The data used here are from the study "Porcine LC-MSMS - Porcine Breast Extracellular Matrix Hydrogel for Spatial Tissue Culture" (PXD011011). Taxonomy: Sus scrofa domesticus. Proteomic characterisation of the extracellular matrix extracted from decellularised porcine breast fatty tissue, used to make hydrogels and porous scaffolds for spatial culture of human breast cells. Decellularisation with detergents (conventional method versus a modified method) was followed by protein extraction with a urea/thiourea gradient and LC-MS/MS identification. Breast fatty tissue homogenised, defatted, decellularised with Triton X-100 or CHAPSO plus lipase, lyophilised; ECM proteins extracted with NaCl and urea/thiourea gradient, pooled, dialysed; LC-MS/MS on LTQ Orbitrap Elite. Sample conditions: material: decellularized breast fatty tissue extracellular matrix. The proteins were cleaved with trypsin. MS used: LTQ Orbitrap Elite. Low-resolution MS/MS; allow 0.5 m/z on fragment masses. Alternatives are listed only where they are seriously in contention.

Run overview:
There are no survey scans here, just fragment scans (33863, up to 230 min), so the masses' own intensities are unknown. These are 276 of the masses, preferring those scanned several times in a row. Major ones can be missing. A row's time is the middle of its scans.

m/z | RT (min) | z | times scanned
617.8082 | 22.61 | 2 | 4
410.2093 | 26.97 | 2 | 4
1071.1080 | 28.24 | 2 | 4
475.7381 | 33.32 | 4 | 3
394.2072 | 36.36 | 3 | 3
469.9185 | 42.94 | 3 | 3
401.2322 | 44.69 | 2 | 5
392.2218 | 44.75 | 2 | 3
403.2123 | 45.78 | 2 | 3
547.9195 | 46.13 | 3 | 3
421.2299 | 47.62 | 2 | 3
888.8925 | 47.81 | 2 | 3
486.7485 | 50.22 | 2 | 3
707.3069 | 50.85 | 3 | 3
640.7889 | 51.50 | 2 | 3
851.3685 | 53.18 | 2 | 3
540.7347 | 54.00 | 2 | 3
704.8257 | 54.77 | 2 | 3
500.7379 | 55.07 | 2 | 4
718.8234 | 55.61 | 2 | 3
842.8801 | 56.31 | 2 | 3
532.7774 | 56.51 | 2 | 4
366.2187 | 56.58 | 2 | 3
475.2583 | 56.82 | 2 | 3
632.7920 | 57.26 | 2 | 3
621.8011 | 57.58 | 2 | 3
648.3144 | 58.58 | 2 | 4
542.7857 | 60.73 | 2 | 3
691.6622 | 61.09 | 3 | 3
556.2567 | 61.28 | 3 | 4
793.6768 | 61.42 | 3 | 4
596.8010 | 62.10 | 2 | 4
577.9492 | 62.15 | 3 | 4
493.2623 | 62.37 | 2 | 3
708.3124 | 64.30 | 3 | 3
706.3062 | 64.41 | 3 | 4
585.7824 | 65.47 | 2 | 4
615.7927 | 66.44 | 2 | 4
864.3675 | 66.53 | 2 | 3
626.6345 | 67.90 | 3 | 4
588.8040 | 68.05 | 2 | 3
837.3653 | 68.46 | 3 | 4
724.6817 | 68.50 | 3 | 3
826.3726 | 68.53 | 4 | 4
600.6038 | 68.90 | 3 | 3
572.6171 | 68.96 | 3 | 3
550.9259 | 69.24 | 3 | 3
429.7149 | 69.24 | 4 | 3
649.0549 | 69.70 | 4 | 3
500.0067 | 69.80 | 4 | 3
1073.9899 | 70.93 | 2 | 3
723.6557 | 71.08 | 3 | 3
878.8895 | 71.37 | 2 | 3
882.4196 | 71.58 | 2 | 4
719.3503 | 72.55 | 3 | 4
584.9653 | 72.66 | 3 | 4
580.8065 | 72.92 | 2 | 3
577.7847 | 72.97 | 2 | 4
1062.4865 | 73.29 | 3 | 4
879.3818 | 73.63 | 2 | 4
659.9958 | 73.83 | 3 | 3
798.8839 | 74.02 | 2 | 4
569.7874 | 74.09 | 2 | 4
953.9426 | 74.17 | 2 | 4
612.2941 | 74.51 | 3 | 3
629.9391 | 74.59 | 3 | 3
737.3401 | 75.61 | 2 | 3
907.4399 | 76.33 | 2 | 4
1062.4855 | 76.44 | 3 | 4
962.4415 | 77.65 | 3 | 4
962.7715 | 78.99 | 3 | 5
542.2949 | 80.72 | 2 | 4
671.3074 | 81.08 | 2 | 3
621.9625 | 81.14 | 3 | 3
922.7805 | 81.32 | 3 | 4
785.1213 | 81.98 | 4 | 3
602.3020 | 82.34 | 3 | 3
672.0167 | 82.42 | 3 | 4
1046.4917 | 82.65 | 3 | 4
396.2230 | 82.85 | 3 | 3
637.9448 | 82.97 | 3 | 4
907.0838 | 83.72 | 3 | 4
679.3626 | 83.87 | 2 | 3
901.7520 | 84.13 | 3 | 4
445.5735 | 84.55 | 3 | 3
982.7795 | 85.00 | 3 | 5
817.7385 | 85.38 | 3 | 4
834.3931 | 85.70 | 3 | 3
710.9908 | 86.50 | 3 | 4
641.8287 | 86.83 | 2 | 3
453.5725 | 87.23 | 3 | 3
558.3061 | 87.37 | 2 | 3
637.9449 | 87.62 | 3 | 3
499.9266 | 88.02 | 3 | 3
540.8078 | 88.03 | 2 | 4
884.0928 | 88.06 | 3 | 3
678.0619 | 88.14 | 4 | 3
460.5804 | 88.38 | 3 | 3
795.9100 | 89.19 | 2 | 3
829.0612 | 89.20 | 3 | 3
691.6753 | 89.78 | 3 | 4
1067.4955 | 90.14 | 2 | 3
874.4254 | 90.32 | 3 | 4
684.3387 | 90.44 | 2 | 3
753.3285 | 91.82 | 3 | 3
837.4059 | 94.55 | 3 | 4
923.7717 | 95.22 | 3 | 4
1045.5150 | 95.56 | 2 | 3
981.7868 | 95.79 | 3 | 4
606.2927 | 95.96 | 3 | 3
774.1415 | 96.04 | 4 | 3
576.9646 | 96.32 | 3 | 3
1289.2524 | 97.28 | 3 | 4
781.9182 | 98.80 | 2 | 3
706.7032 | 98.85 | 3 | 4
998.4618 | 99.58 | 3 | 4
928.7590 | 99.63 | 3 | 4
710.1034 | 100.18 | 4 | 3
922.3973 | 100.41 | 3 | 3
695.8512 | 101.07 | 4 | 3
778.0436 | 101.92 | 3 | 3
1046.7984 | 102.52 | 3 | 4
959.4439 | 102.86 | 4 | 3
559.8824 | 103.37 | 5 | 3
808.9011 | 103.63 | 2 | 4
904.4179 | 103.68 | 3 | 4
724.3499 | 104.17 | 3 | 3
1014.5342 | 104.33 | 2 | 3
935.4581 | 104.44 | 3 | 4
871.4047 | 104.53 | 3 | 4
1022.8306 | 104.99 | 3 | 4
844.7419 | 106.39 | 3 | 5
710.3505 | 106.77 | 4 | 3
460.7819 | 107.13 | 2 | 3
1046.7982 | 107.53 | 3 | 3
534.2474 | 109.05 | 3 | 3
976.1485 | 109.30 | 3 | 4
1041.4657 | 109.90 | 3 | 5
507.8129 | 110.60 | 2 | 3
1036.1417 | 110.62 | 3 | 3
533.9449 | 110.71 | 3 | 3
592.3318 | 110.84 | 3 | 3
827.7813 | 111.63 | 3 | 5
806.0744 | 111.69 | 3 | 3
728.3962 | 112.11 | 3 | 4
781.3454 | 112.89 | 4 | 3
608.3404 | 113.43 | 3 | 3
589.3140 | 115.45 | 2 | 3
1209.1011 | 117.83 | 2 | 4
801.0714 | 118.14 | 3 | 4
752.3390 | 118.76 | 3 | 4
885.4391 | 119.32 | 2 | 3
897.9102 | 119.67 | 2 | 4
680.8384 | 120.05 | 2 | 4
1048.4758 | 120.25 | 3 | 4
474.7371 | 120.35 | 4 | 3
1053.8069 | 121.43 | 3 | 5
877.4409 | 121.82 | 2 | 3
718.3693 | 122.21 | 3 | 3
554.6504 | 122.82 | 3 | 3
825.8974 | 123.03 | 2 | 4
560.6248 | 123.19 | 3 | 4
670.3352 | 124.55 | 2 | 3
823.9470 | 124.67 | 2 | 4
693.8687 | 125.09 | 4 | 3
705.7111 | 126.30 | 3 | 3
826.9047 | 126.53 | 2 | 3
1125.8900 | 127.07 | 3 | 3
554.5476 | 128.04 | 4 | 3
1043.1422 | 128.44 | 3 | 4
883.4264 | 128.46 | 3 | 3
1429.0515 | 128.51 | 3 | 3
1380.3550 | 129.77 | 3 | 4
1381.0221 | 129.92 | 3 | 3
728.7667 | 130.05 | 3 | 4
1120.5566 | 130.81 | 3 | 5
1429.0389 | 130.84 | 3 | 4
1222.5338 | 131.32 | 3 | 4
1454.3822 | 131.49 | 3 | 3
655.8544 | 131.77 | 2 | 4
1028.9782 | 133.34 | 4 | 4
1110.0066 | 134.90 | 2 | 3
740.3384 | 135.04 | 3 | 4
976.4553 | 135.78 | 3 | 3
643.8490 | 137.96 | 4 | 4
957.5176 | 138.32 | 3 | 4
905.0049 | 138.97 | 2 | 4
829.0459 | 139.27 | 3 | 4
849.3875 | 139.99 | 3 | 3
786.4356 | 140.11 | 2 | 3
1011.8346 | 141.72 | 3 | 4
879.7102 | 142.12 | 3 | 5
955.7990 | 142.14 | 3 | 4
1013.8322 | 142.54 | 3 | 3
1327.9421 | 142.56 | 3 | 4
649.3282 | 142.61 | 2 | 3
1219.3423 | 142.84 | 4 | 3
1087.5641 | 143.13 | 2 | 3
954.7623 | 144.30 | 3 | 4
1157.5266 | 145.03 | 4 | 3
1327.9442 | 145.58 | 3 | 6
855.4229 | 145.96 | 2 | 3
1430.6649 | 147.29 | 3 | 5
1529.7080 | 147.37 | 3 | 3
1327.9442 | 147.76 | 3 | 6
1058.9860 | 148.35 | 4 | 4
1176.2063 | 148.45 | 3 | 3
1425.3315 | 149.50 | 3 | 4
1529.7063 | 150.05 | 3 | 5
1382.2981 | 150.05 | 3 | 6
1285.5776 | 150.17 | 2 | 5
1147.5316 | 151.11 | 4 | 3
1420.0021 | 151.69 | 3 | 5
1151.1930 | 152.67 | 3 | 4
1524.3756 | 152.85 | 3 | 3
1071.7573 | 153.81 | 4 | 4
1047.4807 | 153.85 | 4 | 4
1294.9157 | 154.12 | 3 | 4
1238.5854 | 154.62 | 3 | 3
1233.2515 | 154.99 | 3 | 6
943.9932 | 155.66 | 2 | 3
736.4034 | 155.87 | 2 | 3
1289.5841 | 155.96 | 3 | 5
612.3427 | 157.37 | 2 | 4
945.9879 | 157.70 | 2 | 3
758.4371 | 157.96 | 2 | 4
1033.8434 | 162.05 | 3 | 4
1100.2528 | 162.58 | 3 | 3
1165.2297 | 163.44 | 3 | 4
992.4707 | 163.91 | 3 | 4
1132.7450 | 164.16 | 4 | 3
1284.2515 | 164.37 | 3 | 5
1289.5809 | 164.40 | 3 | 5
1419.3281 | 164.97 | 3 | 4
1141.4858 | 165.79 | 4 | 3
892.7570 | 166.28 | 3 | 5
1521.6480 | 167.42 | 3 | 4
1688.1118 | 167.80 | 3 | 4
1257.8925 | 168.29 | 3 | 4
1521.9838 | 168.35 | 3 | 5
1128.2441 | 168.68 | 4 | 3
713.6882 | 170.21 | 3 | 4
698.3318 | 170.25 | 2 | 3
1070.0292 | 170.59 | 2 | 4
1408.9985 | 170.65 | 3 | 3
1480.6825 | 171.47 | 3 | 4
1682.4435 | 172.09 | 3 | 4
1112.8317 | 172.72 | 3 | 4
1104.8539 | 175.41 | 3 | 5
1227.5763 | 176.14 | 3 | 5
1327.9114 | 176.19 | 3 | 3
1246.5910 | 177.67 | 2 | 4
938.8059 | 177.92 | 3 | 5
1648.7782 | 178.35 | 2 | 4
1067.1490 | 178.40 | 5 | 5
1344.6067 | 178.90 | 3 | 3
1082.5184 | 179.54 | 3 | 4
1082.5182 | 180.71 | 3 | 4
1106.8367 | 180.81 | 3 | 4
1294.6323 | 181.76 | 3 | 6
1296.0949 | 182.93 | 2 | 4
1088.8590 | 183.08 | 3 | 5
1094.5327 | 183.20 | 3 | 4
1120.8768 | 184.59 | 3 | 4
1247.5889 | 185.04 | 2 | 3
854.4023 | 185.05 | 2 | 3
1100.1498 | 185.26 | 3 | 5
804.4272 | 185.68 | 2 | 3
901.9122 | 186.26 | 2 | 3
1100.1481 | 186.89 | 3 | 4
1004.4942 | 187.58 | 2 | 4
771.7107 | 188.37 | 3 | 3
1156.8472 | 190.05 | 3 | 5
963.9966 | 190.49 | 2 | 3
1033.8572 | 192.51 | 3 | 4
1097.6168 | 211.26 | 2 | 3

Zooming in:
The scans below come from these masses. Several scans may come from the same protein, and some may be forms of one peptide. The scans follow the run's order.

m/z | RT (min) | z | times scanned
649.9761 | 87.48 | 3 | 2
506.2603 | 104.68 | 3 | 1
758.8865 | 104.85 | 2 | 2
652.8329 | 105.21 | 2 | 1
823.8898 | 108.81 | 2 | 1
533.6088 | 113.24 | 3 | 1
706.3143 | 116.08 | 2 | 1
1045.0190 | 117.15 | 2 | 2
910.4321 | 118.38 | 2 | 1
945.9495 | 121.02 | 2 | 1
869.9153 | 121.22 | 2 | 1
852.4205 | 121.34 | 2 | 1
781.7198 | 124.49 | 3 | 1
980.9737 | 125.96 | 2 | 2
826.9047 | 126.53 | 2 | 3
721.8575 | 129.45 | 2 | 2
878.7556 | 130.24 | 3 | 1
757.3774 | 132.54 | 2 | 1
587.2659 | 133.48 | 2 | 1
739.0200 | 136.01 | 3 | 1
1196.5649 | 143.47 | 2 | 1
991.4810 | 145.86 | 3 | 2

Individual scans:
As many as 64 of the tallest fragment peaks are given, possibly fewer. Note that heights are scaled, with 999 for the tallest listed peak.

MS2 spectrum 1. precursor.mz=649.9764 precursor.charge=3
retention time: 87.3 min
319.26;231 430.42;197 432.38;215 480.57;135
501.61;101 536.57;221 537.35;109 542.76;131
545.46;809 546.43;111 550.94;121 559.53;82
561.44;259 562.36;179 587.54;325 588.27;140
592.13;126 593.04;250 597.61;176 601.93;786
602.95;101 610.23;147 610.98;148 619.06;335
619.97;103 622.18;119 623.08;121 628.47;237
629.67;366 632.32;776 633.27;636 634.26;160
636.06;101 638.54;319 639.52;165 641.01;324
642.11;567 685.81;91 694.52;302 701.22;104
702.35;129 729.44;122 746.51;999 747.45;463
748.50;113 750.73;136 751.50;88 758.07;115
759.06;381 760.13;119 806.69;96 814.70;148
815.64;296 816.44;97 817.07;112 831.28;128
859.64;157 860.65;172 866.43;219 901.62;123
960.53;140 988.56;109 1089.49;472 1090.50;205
Marked peaks: 319.26 [y3], 432.38 [y4], 561.44 [y5], 632.32 [y6], 746.51 [y7], 430.42 [y8^2+], 988.56 [y9], 559.53 [y10^2+], 702.35 [b6], 960.53 [b8], 1089.49 [b9], 545.46 [b9^2+], 601.93 [b10^2+], 694.52 [b12^2+], 759.06 [b13^2+], 815.64 [b14^2+], 901.62 [b16^2+], 729.44 [y7-NH3], 859.64 [y8 or y15^2+], 747.45 [y7 isotope], 1090.50 [b9 isotope]
Suggested sequence: TERAEDEEEINAELTAK
Posterior probability: 99%
Lower-ranked matches: none in contention

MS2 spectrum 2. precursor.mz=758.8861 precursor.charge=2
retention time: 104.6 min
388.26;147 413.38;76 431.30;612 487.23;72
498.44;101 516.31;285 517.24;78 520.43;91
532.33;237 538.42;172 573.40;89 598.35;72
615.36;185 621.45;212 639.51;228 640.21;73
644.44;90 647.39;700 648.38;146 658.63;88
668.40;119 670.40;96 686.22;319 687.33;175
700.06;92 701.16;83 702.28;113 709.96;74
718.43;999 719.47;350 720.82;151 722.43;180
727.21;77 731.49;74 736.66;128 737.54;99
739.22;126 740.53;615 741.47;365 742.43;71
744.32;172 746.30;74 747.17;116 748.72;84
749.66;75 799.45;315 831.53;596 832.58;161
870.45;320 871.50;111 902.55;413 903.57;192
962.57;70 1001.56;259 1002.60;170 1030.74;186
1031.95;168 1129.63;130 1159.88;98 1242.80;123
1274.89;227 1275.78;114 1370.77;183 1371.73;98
Marked peaks: 388.26 [y3], 516.31 [y4], 647.39 [y5], 718.43 [y6], 831.53 [y7], 902.55 [y8], 1030.74 [y9], 487.23 [b4], 615.36 [b5], 686.22 [b6], 799.45 [b7], 870.45 [b8], 1001.56 [b9], 1129.63 [b10], 1242.80 [b11], 1370.77 [b12], 498.44 [y4-H2O], 598.35 [b5-NH3], 668.40 [b6-H2O], 517.24 [y4 isotope], 648.38 [y5 isotope], 687.33 [b6 isotope], 719.47 [y6 isotope], 832.58 [y7 isotope], 871.50 [b8 isotope], 903.57 [y8 isotope], 1002.60 [b9 isotope], 1371.73 [b12 isotope]
Suggested sequence: IEDEQALAMQLQK
Posterior probability: 99%
Lower-ranked matches: none in contention

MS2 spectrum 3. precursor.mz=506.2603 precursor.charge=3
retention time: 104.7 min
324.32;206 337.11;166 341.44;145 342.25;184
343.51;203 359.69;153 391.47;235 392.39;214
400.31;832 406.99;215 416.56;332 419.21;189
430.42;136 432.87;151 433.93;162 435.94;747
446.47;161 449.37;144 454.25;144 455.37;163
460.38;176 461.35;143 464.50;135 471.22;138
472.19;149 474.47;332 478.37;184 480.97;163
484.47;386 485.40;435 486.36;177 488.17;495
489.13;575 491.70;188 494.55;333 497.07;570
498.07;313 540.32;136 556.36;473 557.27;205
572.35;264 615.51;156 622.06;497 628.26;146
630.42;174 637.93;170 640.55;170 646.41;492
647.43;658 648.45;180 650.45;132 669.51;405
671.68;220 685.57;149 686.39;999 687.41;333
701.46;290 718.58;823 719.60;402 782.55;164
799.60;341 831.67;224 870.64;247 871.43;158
The same neutral mass as scan 2, in a different charge state and at about the same time. Shared peaks include that scan's b5, b7, b8, y5, y6 and y7.
Marked peaks: 647.43 [y5], 718.58 [y6], 831.67 [y7], 416.56 [y7^2+], 637.93 [y11^2+], 615.51 [b5], 799.60 [b7], 400.31 [b7^2+], 870.64 [b8], 435.94 [b8^2+], 622.06 [b11^2+], 648.45 [y5 isotope], 719.60 [y6 isotope]
Suggested sequence: IEDEQALAMQLQK
Posterior probability: 90%
Lower-ranked matches: none in contention

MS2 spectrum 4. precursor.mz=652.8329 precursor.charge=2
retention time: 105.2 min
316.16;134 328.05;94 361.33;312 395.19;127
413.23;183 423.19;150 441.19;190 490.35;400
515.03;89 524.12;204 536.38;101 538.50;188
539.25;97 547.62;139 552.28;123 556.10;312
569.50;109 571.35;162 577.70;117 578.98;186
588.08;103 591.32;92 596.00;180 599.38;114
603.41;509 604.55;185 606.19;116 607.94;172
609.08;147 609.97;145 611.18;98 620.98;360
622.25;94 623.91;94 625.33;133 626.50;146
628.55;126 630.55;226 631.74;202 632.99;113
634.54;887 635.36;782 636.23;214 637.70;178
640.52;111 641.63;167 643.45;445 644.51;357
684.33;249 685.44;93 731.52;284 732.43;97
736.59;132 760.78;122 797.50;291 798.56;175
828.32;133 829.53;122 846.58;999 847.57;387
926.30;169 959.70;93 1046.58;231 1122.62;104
Marked peaks: 361.33 [y3], 490.35 [y4], 603.41 [y5], 731.52 [y6], 846.58 [y7], 959.70 [y8], 1046.58 [y9], 441.19 [b4-H2O], 684.33 [b6-H2O], 797.50 [b7-H2O], 643.45 [parent-H2O^2+], 604.55 [y5 isotope], 685.44 [b6-H2O isotope], 732.43 [y6 isotope], 798.56 [b7-H2O isotope], 847.57 [y7 isotope]
Suggested sequence: EESLDQLETLK
Posterior probability: 99%
Lower-ranked matches: none in contention

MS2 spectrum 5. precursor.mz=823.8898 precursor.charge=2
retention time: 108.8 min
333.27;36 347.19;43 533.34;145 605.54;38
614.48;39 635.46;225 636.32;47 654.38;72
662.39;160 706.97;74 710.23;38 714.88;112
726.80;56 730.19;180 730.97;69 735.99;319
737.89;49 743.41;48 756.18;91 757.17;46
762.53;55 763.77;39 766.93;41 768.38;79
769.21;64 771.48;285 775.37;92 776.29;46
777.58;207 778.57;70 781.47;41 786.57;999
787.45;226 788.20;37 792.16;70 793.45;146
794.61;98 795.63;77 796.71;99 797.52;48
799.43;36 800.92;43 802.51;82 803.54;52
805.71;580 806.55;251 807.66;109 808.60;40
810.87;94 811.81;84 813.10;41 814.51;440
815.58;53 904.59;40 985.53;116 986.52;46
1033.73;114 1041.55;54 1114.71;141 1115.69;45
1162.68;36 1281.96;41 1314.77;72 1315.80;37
Marked peaks: 333.27 [y3], 533.34 [y5], 662.39 [y6], 775.37 [y7], 904.59 [y8], 1033.73 [y9], 1162.68 [y10], 614.48 [b5], 743.41 [b6], 985.53 [b8], 1114.71 [b9], 1314.77 [b11], 735.99 [b12^2+], 771.48 [b13^2+], 814.51 [parent-H2O^2+], 776.29 [y7 isotope], 986.52 [b8 isotope], 1115.69 [b9 isotope], 1315.80 [b11 isotope]
Suggested sequence: IEELEEEIEAERAS
Posterior probability: 99%
Lower-ranked matches: none in contention

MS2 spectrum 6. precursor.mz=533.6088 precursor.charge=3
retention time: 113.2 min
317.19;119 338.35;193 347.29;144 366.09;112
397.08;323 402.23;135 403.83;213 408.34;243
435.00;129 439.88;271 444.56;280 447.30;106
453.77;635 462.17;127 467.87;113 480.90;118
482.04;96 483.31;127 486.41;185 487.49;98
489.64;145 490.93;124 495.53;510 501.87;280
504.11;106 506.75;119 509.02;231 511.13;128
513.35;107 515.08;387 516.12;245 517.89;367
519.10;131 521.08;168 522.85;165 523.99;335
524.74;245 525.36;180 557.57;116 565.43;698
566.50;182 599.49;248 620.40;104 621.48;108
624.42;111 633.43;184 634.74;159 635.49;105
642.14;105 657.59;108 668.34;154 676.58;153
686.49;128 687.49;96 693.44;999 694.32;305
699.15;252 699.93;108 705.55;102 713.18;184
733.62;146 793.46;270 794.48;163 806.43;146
Marked peaks: 402.23 [y3], 565.43 [y4], 693.44 [y5], 806.43 [y6], 403.83 [y6^2+], 557.57 [y8^2+], 657.59 [y10^2+], 486.41 [b4], 633.43 [b5], 793.46 [b6], 397.08 [b6^2+], 453.77 [b7^2+], 517.89 [b8^2+], 599.49 [b9^2+], 713.18 [b11^2+ or y11-H2O^2+], 566.50 [y4 isotope], 694.32 [y5 isotope], 794.48 [b6 isotope]
Suggested sequence: RESIFC[+57.0215]IQYNIR
Posterior probability: 99%
Lower-ranked matches: none in contention

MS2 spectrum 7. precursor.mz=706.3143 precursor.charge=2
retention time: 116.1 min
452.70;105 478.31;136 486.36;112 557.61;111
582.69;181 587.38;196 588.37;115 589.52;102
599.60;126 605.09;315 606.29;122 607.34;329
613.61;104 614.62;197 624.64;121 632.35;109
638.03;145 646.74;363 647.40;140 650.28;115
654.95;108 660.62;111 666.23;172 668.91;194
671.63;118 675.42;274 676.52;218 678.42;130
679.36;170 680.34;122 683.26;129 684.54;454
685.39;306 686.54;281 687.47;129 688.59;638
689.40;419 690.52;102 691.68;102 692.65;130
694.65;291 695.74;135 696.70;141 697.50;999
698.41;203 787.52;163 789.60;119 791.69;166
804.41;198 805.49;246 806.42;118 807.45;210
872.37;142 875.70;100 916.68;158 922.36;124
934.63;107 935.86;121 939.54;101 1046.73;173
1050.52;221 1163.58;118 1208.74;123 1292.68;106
Marked peaks: 805.49 [y7], 934.63 [y8], 478.31 [b4], 607.34 [b5], 807.45 [b7], 922.36 [b8], 1050.52 [b9], 1163.58 [b10], 1292.68 [b11], 587.38 [y5-H2O], 697.50 [parent-H2O^2+], 806.42 [y7 isotope]
Suggested sequence: NAYEESLDQLET
Posterior probability: 99%
Lower-ranked matches: none in contention

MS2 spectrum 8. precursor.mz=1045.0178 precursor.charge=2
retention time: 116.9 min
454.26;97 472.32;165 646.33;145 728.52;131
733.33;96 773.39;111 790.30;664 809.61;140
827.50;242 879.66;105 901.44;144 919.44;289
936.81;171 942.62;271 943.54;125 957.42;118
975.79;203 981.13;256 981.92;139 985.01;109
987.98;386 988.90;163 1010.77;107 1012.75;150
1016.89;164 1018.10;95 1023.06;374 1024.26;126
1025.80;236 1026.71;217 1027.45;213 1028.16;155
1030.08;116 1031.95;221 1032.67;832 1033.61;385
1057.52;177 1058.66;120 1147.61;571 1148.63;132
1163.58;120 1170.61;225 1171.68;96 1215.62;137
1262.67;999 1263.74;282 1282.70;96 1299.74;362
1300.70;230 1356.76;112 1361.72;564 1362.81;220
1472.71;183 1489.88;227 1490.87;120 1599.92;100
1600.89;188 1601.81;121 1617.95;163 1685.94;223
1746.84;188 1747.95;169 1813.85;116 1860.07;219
Marked peaks: 646.33 [y5], 733.33 [y6], 790.30 [y7], 919.44 [y8], 1032.67 [y9], 1147.61 [y10], 1262.67 [y11], 1361.72 [y12], 1489.88 [y13], 1617.95 [y14], 1746.84 [y15], 1860.07 [y16], 472.32 [b4], 728.52 [b6], 827.50 [b7], 942.62 [b8], 1057.52 [b9], 1170.61 [b10], 1299.74 [b11], 1356.76 [b12], 1685.94 [b15], 1813.85 [b16], 773.39 [y7-NH3], 901.44 [y8-H2O], 454.26 [b4-H2O], 1282.70 [b11-NH3], 809.61 [b7-H2O or y14^2+], 943.54 [b8 isotope], 1033.61 [y9 isotope], 1058.66 [b9 isotope], 1148.63 [y10 isotope], 1171.68 [b10 isotope], 1263.74 [y11 isotope], 1300.70 [b11 isotope], 1362.81 [y12 isotope], 1490.87 [y13 isotope], 1747.95 [y15 isotope]
Suggested sequence: TKLEQQVDDLEGSLEQEK
Posterior probability: 99%
Lower-ranked matches: none in contention

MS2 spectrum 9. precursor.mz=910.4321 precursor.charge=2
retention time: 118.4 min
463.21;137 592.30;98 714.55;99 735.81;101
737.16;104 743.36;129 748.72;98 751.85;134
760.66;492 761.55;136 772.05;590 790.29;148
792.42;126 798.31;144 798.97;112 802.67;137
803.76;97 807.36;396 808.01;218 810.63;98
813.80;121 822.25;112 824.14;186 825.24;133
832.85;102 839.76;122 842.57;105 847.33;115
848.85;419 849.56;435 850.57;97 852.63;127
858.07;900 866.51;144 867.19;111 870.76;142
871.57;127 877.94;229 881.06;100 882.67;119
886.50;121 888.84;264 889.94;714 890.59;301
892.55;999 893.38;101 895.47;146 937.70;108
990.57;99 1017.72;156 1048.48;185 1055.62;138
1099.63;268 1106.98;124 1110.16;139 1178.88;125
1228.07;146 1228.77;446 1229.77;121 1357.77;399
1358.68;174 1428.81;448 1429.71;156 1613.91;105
Marked peaks: 463.21 [y6], 592.30 [y7], 990.57 [y10], 1099.63 [b9], 1228.77 [b10], 1357.77 [b11], 1428.81 [b12], 772.05 [b14^2+], 1613.91 [b15], 807.36 [b15^2+], 858.07 [b16^2+], 1229.77 [b10 isotope], 1358.68 [b11 isotope], 1429.71 [b12 isotope]
Suggested sequence: ELEEISERLEEAGGATS
Posterior probability: 99%
Lower-ranked matches: none in contention

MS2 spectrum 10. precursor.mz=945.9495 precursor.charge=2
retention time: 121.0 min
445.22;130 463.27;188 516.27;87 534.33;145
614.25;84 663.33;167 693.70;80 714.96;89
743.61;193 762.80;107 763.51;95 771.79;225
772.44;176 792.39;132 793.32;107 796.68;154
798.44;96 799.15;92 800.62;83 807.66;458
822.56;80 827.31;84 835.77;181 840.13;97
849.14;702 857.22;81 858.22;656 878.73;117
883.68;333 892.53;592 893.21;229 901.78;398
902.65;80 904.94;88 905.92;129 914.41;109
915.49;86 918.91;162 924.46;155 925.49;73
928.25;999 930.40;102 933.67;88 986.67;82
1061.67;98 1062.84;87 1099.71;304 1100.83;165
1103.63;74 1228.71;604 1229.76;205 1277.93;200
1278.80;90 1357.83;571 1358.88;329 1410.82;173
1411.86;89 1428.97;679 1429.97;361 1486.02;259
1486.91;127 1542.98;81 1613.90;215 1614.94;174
Relative to scan 9, this peptide measures about 71.03 Da heavier. Shared peaks include that scan's b9, b10, b11, b12, b15, b15^2+ and b16^2+. Moved by the same mass: scan 9's y6 to 534.33 (y7 here), y7 to 663.33 (y8 here), y10 to 1061.67 (y11 here).
Marked peaks: 463.27 [y6], 534.33 [y7], 663.33 [y8], 792.39 [y9], 1061.67 [y11], 1277.93 [y13], 614.25 [b5], 986.67 [b8], 1099.71 [b9], 1228.71 [b10], 1357.83 [b11], 1428.97 [b12], 1486.02 [b13], 743.61 [b13^2+], 1542.98 [b14], 1613.90 [b15], 807.66 [b15^2+], 858.22 [b16^2+], 901.78 [b17^2+], 1410.82 [b12-H2O], 1100.83 [b9 isotope], 1229.76 [b10 isotope], 1278.80 [y13 isotope], 1358.88 [b11 isotope], 1411.86 [b12-H2O isotope], 1429.97 [b12 isotope], 1486.91 [b13 isotope], 1614.94 [b15 isotope]
Suggested sequence: ELEEISERLEEAGGATSA
Posterior probability: 99%
Lower-ranked matches: none in contention

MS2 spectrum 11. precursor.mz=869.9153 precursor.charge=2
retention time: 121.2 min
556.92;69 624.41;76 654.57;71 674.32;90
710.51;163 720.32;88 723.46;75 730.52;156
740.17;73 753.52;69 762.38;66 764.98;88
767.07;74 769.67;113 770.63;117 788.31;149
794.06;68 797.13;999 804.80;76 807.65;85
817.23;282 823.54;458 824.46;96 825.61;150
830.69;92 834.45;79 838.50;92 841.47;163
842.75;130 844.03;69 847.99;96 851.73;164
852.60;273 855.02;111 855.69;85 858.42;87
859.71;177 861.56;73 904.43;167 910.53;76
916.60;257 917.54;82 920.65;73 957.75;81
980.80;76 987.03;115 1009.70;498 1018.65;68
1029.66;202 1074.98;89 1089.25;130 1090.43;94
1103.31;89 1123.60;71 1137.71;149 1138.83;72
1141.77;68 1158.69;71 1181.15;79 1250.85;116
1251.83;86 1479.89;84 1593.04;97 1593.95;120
Marked peaks: 730.52 [y6], 859.71 [y7], 916.60 [y8], 1029.66 [y9], 1158.69 [y10], 710.51 [b7], 823.54 [b8], 1009.70 [b10], 1137.71 [b11], 1250.85 [b12], 1479.89 [b14], 1593.04 [b15], 797.13 [b15^2+], 1141.77 [y10-NH3], 852.60 [a9], 824.46 [b8 isotope], 917.54 [y8 isotope], 1138.83 [b11 isotope], 1251.83 [b12 isotope]
Suggested sequence: HADSVAELGEQIDNLQ
Posterior probability: 99%
Lower-ranked matches: none in contention

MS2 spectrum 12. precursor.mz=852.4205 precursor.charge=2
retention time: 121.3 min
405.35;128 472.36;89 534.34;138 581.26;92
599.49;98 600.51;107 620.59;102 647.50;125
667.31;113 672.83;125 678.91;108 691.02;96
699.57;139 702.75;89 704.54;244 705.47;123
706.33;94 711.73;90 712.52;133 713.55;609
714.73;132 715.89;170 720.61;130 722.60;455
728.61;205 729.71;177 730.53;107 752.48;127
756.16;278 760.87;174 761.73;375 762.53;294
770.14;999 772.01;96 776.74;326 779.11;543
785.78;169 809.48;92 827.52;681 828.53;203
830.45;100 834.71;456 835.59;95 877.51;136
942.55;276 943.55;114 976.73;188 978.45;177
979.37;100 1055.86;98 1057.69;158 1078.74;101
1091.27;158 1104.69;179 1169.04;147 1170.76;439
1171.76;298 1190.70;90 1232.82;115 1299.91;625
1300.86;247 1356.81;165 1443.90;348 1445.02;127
Against scan 8, this peptide measures about 385.19 Da lighter. Recurring here: that scan's b4, b6, b7, b8, b9, b10, b11 and b12. Shifted by that mass: scan 8's y7 to 405.35 (y4 here), y8 to 534.34 (y5 here), y9 to 647.50 (y6 here), y10 to 762.53 (y7 here), y11 to 877.51 (y8 here).
Marked peaks: 405.35 [y4], 534.34 [y5], 647.50 [y6], 762.53 [y7], 877.51 [y8], 976.73 [y9], 1104.69 [y10], 1232.82 [y11], 472.36 [b4], 600.51 [b5], 728.61 [b6], 827.52 [b7], 942.55 [b8], 1057.69 [b9], 1170.76 [b10], 1299.91 [b11], 1356.81 [b12], 1443.90 [b13], 722.60 [b13^2+], 779.11 [b14^2+], 828.53 [b7 isotope], 943.55 [b8 isotope], 1171.76 [b10 isotope], 1300.86 [b11 isotope], 1445.02 [b13 isotope]
Suggested sequence: TKLEQQVDDLEGSLE
Posterior probability: 99%
Lower-ranked matches: none in contention

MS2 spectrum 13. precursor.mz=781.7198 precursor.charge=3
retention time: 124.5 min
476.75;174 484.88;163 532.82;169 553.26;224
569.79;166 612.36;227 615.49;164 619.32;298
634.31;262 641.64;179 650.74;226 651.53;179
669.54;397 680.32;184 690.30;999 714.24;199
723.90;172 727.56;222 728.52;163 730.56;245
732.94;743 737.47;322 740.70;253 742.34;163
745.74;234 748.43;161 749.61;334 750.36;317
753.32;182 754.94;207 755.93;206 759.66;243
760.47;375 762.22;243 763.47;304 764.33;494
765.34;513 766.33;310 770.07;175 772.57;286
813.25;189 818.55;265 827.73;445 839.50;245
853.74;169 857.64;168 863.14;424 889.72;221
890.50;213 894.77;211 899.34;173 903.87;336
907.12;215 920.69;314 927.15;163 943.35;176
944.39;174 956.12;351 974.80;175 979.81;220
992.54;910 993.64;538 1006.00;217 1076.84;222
Marked peaks: 619.32 [y5], 690.30 [y6], 569.79 [b10^2+], 634.31 [b11^2+], 727.56 [b13^2+], 827.73 [b15^2+], 863.14 [b16^2+], 920.69 [b17^2+], 956.12 [b18^2+]
Suggested sequence: KNDLQLQVQAEADSLADAEER
Posterior probability: 55%
Lower-ranked matches: something else, probability 45%

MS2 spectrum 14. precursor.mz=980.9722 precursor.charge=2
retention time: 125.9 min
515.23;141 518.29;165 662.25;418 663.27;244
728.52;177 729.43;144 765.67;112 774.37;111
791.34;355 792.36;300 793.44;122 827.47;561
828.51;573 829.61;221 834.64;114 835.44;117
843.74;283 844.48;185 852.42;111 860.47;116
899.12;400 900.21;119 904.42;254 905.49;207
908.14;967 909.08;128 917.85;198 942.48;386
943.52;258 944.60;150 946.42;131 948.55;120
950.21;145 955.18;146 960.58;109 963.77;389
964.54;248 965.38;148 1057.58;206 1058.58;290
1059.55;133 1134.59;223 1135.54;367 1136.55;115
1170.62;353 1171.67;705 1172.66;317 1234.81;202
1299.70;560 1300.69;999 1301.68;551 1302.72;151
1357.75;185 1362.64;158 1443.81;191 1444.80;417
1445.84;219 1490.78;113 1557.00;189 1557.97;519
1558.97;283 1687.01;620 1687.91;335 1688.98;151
Relative to scan 8, the neutral mass is about 128.09 Da lighter. Recurring here: scan 8's b6, b7, b8, b9, b10 and b11. Shifted by that mass: scan 8's y5 to 518.29 (y4 here), y7 to 662.25 (y6 here), y8 to 791.34 (y7 here), y9 to 904.42 (y8 here), y11 to 1134.59 (y10 here).
Marked peaks: 518.29 [y4], 662.25 [y6], 791.34 [y7], 904.42 [y8], 1134.59 [y10], 728.52 [b6], 827.47 [b7], 942.48 [b8], 1057.58 [b9], 1170.62 [b10], 1299.70 [b11], 1443.81 [b13], 774.37 [y7-NH3], 943.52 [b8 isotope]
Suggested sequence: TKLEQQVDDLEGSLEQE
Posterior probability: 99%
Lower-ranked matches: none in contention

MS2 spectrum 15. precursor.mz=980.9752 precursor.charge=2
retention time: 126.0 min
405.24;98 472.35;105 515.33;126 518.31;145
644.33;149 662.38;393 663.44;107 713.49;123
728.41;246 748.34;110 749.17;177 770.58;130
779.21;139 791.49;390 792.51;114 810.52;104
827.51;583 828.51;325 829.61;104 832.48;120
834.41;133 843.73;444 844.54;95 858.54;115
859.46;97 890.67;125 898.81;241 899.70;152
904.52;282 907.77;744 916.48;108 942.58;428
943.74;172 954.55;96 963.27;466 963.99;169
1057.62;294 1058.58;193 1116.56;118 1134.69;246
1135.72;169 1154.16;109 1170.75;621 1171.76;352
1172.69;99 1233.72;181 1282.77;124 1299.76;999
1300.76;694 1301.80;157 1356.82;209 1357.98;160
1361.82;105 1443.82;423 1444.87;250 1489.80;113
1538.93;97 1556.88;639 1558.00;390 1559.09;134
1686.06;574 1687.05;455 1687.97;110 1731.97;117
Same precursor as scan 14 and at about the same time. Shared peaks include scan 14's b10, b11, b13, y4, y6, y7, y8 and y10.
Marked peaks: 405.24 [y3], 518.31 [y4], 662.38 [y6], 791.49 [y7], 904.52 [y8], 1134.69 [y10], 1233.72 [y11], 1361.82 [y12], 1489.80 [y13], 1731.97 [y15], 472.35 [b4], 728.41 [b6], 827.51 [b7], 942.58 [b8], 1057.62 [b9], 1170.75 [b10], 1299.76 [b11], 1356.82 [b12], 1443.82 [b13], 1556.88 [b14], 779.21 [b14^2+], 1686.06 [b15], 843.73 [b15^2+], 907.77 [b16^2+], 644.33 [y6-H2O], 1116.56 [y10-H2O], 810.52 [b7-NH3], 1282.77 [b11-NH3], 1538.93 [b14-H2O], 663.44 [y6 isotope], 792.51 [y7 isotope], 828.51 [b7 isotope], 943.74 [b8 isotope], 1058.58 [b9 isotope], 1135.72 [y10 isotope], 1171.76 [b10 isotope], 1300.76 [b11 isotope], 1357.98 [b12 isotope], 1444.87 [b13 isotope], 1558.00 [b14 isotope], 1687.05 [b15 isotope]
Suggested sequence: TKLEQQVDDLEGSLEQE
Posterior probability: 99%
Lower-ranked matches: none in contention

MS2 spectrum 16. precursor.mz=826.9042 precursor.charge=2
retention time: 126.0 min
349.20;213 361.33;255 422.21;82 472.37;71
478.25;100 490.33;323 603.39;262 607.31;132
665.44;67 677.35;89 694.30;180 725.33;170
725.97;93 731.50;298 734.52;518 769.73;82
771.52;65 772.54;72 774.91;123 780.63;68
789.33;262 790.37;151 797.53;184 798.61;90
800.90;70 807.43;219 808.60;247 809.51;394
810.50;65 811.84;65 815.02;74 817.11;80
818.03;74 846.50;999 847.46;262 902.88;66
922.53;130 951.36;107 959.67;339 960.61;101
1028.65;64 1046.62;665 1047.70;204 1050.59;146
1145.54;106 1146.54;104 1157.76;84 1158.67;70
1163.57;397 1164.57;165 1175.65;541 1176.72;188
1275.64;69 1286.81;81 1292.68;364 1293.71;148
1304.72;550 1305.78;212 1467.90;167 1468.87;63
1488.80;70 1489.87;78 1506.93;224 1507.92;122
Compared with scan 7, this peptide measures about 241.18 Da heavier. Shared peaks include scan 7's b4, b5, b7, b8, b9, b10 and b11. Shifted by that mass: scan 7's y7 to 1046.62 (y9 here), y8 to 1175.65 (y10 here).
Marked peaks: 361.33 [y3], 490.33 [y4], 603.39 [y5], 731.50 [y6], 846.50 [y7], 959.67 [y8], 1046.62 [y9], 1175.65 [y10], 1304.72 [y11], 1467.90 [y12], 734.52 [y12^2+], 349.20 [b3], 478.25 [b4], 607.31 [b5], 694.30 [b6], 807.43 [b7], 922.53 [b8], 1050.59 [b9], 1163.57 [b10], 1292.68 [b11], 472.37 [y4-H2O], 1028.65 [y9-H2O], 677.35 [b6-NH3], 789.33 [b7-H2O], 1145.54 [b10-H2O], 1275.64 [b11-NH3], 1488.80 [b13-H2O], 847.46 [y7 isotope], 960.61 [y8 isotope], 1047.70 [y9 isotope], 1164.57 [b10 isotope], 1176.72 [y10 isotope], 1293.71 [b11 isotope], 1305.78 [y11 isotope], 1468.87 [y12 isotope]
Suggested sequence: NAYEESLDQLETLK
Posterior probability: 99%
Lower-ranked matches: none in contention

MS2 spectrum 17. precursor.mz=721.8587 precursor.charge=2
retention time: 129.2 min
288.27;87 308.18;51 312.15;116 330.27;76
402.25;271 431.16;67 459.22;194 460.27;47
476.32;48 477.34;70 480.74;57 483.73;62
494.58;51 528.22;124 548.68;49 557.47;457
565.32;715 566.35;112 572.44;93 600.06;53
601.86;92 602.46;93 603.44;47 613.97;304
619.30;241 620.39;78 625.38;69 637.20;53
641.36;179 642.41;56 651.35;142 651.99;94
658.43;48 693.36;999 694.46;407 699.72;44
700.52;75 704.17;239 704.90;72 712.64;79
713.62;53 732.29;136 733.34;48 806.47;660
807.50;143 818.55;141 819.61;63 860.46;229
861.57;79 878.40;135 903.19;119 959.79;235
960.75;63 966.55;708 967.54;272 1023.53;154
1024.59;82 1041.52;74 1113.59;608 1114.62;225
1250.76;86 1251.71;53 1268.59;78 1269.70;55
Against scan 6, the neutral mass is about 156.10 Da lighter. Shared peaks include scan 6's y3, y4, y5, y6 and y8^2+. Shifted by that mass: that scan's b4 to 330.27 (b3 here), b5 to 477.34 (b4 here), b6 to 637.20 (b5 here).
Marked peaks: 288.27 [y2], 402.25 [y3], 565.32 [y4], 693.36 [y5], 806.47 [y6], 966.55 [y7], 483.73 [y7^2+], 1113.59 [y8], 557.47 [y8^2+], 613.97 [y9^2+], 330.27 [b3], 477.34 [b4], 637.20 [b5], 878.40 [b7], 1041.52 [b8], 1268.59 [b10], 312.15 [b3-H2O], 459.22 [b4-H2O], 619.30 [b5-H2O], 732.29 [b6-H2O], 860.46 [b7-H2O], 1023.53 [b8-H2O], 460.27 [b4-H2O isotope], 566.35 [y4 isotope], 620.39 [b5-H2O isotope], 694.46 [y5 isotope], 807.50 [y6 isotope], 861.57 [b7-H2O isotope], 967.54 [y7 isotope], 1024.59 [b8-H2O isotope], 1114.62 [y8 isotope], 1269.70 [b10 isotope]
Suggested sequence: ESIFC[+57.0215]IQYNIR
Posterior probability: 99%
Lower-ranked matches: none in contention

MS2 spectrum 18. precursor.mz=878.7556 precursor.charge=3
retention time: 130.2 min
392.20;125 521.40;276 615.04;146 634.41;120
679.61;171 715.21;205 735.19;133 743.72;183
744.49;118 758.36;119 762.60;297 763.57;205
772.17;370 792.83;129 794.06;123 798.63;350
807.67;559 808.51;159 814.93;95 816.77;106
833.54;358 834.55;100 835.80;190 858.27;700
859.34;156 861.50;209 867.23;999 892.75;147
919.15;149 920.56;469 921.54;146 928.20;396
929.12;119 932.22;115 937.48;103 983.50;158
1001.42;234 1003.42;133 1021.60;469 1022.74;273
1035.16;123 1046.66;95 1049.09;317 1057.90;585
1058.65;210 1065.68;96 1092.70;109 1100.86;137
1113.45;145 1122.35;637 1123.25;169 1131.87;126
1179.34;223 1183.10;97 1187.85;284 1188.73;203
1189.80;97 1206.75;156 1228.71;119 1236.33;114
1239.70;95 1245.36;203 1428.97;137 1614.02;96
Relative to scan 10, this peptide measures about 743.36 Da heavier. Shared peaks include that scan's b10, b13^2+, b15^2+ and b16^2+. Moved by the same mass: that scan's y6 to 1206.75 (y12 here).
Marked peaks: 392.20 [y3], 521.40 [y4], 634.41 [y5], 762.60 [y6], 833.54 [y7], 920.56 [y8], 1021.60 [y9], 1092.70 [y10], 1206.75 [y12], 1228.71 [b10], 615.04 [b10^2+], 679.61 [b11^2+], 715.21 [b12^2+], 743.72 [b13^2+], 772.17 [b14^2+], 807.67 [b15^2+], 858.27 [b16^2+], 1001.42 [b19^2+], 1057.90 [b20^2+], 1122.35 [b21^2+], 1058.65 [y20-H2O^2+], 892.75 [b17-H2O^2+], 928.20 [b18-H2O^2+], 1187.85 [b22^2+ or y22-H2O^2+], 834.55 [y7 isotope], 921.54 [y8 isotope], 1022.74 [y9 isotope]
Suggested sequence: ELEEISERLEEAGGATSAQIEMNK
Posterior probability: 99%
Lower-ranked matches: none in contention

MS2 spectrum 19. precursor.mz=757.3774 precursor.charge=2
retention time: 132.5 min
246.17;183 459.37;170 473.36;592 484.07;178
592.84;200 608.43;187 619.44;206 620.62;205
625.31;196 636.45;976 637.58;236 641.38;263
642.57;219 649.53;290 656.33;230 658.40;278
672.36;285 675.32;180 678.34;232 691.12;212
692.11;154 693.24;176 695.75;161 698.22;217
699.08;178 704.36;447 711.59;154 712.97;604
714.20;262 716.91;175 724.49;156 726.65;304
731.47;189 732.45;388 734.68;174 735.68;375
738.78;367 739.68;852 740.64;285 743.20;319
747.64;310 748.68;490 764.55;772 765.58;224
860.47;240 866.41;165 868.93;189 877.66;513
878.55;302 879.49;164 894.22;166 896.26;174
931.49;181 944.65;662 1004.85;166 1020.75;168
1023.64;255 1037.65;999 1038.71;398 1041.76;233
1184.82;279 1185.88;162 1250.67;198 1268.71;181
Against scan 17, this peptide measures about 71.04 Da heavier. Recurring here: that scan's b10. Moved by the same mass: that scan's y3 to 473.36 (y4 here), y4 to 636.45 (y5 here), y5 to 764.55 (y6 here), y6 to 877.66 (y7 here), y7 to 1037.65 (y8 here).
Marked peaks: 246.17 [y2], 473.36 [y4], 636.45 [y5], 764.55 [y6], 877.66 [y7], 1037.65 [y8], 1184.82 [y9], 592.84 [y9^2+], 649.53 [y10^2+], 693.24 [y11^2+], 1268.71 [b10], 712.97 [b11^2+], 459.37 [b4-H2O], 732.45 [b6-H2O], 1023.64 [b8-H2O], 1250.67 [b10-H2O], 619.44 [y5-NH3 or b5-H2O], 748.68 [parent-H2O^2+], 637.58 [y5 isotope], 765.58 [y6 isotope], 1038.71 [y8 isotope], 1185.88 [y9 isotope]
Suggested sequence: ESIFC[+57.0215]IQYNIRA
Posterior probability: 99%
Lower-ranked matches: none in contention

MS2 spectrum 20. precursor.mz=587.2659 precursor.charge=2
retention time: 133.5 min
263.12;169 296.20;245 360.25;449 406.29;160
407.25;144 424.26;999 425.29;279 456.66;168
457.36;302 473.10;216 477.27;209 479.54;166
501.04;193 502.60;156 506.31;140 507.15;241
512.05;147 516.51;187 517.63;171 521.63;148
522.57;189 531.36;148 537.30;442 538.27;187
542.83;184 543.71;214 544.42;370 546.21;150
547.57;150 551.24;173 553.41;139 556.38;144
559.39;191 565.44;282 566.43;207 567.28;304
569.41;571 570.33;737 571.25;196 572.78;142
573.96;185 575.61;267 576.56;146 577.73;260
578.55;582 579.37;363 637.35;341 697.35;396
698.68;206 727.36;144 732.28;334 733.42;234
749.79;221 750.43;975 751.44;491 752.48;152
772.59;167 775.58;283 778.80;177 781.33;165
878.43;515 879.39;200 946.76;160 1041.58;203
Against scan 17, the neutral mass is about 269.19 Da lighter. The peaks in common include scan 17's b4, b5, b7 and b8. Shifted by that mass: scan 17's y4 to 296.20 (y2 here), y5 to 424.26 (y3 here), y6 to 537.30 (y4 here), y7 to 697.35 (y5 here).
Marked peaks: 296.20 [y2], 424.26 [y3], 537.30 [y4], 697.35 [y5], 477.27 [b4], 637.35 [b5], 750.43 [b6], 878.43 [b7], 1041.58 [b8], 406.29 [y3-H2O], 578.55 [parent-H2O^2+], 425.29 [y3 isotope], 538.27 [y4 isotope], 751.44 [b6 isotope], 879.39 [b7 isotope]
Suggested sequence: ESIFC[+57.0215]IQYN
Posterior probability: 99%
Lower-ranked matches: none in contention

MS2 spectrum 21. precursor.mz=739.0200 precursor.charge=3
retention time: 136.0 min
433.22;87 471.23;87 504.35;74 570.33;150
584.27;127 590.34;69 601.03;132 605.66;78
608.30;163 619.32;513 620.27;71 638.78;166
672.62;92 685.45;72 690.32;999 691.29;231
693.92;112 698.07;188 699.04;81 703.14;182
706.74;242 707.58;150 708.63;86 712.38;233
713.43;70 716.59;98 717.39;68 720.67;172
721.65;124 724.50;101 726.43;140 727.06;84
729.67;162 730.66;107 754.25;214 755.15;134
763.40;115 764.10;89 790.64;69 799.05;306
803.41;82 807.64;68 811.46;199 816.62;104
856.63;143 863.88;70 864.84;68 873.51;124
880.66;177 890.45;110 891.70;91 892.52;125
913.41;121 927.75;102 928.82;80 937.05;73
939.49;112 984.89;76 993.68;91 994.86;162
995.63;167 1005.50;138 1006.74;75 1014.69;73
Marked peaks: 433.22 [y3], 504.35 [y4], 619.32 [y5], 690.32 [y6], 803.41 [y7], 890.45 [y8], 1005.50 [y9], 638.78 [y12^2+], 703.14 [y13^2+], 816.62 [y15^2+], 937.05 [y17^2+], 993.68 [y18^2+], 471.23 [b4], 584.27 [b5], 712.38 [b6], 811.46 [b7], 939.49 [b8], 570.33 [b10^2+], 763.40 [b14^2+], 799.05 [b15^2+], 856.63 [b16^2+], 620.27 [y5 isotope], 691.29 [y6 isotope], 713.43 [b6 isotope]
Suggested sequence: NDLQLQVQAEADSLADAEER
Posterior probability: 98%
Lower-ranked matches: none in contention

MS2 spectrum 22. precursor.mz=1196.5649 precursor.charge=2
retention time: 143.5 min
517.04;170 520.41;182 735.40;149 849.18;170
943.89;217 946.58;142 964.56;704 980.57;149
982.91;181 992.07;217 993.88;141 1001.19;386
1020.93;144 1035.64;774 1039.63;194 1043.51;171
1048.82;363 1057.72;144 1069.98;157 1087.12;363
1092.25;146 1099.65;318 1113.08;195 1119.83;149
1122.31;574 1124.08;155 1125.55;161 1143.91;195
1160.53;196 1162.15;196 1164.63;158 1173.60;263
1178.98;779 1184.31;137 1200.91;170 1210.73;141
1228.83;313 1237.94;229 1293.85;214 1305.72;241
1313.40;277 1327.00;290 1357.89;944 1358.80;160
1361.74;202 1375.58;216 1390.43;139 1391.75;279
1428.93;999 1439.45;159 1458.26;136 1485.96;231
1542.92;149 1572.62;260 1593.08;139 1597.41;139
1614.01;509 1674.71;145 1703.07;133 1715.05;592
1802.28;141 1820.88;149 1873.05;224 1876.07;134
Relative to scan 18, this peptide measures about 242.13 Da lighter. Shared peaks include scan 18's b10, b19^2+, b20^2+ and b21^2+. Shifted by that mass: that scan's y6 to 520.41 (y4 here), y12 to 964.56 (y10 here).
Marked peaks: 520.41 [y4], 964.56 [y10], 1035.64 [y11], 1164.63 [y12], 1293.85 [y13], 1099.65 [b9], 1228.83 [b10], 1357.89 [b11], 1428.93 [b12], 1485.96 [b13], 1542.92 [b14], 1614.01 [b15], 1715.05 [b16], 1873.05 [b18], 1001.19 [b19^2+], 1057.72 [b20^2+], 1122.31 [b21^2+], 1210.73 [b10-H2O], 1200.91 [a10], 946.58 [y18^2+ or y10-H2O], 1358.80 [b11 isotope]
Suggested sequence: ELEEISERLEEAGGATSAQIEM
Posterior probability: 99%
Lower-ranked matches: none in contention

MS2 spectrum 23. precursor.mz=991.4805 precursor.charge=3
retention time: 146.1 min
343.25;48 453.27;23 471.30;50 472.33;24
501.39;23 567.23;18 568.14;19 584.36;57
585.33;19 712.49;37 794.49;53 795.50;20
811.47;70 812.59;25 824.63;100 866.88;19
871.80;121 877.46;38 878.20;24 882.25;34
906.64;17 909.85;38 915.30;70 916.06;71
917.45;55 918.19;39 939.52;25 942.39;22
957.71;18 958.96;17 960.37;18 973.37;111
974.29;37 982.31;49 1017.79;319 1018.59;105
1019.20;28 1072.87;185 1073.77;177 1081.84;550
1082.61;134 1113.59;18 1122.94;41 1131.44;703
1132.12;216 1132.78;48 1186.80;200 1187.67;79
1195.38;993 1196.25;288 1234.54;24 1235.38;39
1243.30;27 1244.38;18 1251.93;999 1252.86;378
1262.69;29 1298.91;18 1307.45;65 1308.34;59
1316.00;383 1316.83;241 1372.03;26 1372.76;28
Compared with scan 21, this peptide measures about 757.38 Da heavier. The peaks in common include scan 21's b4, b5, b6, b7 and b8. Shifted by that mass, divided by the ion's charge: scan 21's y12^2+ to 1017.79 (y18^2+ here), y13^2+ to 1081.84 (y19^2+ here), y15^2+ to 1195.38 (y21^2+ here), y17^2+ to 1316.00 (y23^2+ here).
Marked peaks: 501.39 [y4], 824.63 [y14^2+], 882.25 [y15^2+], 917.45 [y16^2+], 1017.79 [y18^2+], 1081.84 [y19^2+], 1131.44 [y20^2+], 1195.38 [y21^2+], 1251.93 [y22^2+], 1316.00 [y23^2+], 343.25 [b3], 471.30 [b4], 584.36 [b5], 712.49 [b6], 811.47 [b7], 939.52 [b8], 453.27 [b4-H2O], 794.49 [b7-NH3], 871.80 [y23-H2O^3+ or y23-NH3^3+], 973.37 [y17-H2O^2+ or y17-NH3^2+], 1072.87 [y19-H2O^2+ or y19-NH3^2+], 585.33 [b5 isotope], 795.50 [b7-NH3 isotope], 812.59 [b7 isotope]
Suggested sequence: NDLQLQVQAEADSLADAEERC[+57.0215]DQLIK
Posterior probability: 90%
Lower-ranked matches: none in contention

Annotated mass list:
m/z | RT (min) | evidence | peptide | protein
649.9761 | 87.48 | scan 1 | TERAEDEEEINAELTAK | MYH1 (or a close relative)
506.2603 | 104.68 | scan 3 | IEDEQALAMQLQK | MYH1 (or a close relative)
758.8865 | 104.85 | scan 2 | IEDEQALAMQLQK | MYH1 (or a close relative)
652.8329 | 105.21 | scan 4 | EESLDQLETLK | MYH1 (or a close relative)
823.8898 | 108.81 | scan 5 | IEELEEEIEAERAS | MYH1 (or a close relative)
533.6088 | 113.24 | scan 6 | RESIFC[+57.0215]IQYNIR | MYH1 (or a close relative)
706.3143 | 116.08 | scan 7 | NAYEESLDQLET | MYH1 (or a close relative)
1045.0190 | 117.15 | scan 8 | TKLEQQVDDLEGSLEQEK | MYH1 (or a close relative)
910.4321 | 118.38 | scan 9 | ELEEISERLEEAGGATS | MYH1 (or a close relative)
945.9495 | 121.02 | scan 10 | ELEEISERLEEAGGATSA | MYH1 (or a close relative)
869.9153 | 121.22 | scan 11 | HADSVAELGEQIDNLQ | MYH1 (or a close relative)
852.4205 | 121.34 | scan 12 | TKLEQQVDDLEGSLE | MYH1 (or a close relative)
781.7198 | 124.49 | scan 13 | KNDLQLQVQAEADSLADAEER (uncertain) | MYH1, if the peptide is right
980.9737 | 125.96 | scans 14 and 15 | TKLEQQVDDLEGSLEQE | MYH1 (or a close relative)
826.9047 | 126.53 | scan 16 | NAYEESLDQLETLK | MYH1 (or a close relative)
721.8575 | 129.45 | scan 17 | ESIFC[+57.0215]IQYNIR | MYH1 (or a close relative)
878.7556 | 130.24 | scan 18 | ELEEISERLEEAGGATSAQIEMNK | MYH1 (or a close relative)
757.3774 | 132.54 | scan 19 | ESIFC[+57.0215]IQYNIRA | MYH1 (or a close relative)
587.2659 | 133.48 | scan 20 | ESIFC[+57.0215]IQYN | MYH1 (or a close relative)
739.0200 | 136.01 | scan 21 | NDLQLQVQAEADSLADAEER | MYH1
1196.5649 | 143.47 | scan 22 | ELEEISERLEEAGGATSAQIEM | MYH1 (or a close relative)
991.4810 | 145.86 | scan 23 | NDLQLQVQAEADSLADAEERC[+57.0215]DQLIK | MYH1

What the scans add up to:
- Scans 1, 2, 3, 4, 5, 6, 7, 8, 9, 10, 11, 12, 14, 15, 16, 17, 18, 19, 20, 21, 22 and 23: 20 peptides of Myosin-1 (MYH1, Q9TV61). These scans cover residues 812-824, 889-914, 927-943, 1029-1046, 1098-1110, 1119-1132, 1146-1169, 1200-1215 and 1490-1503 of its 1939 residues. 18 of the peptides could also come from a close relative. Scan 13 may belong here too.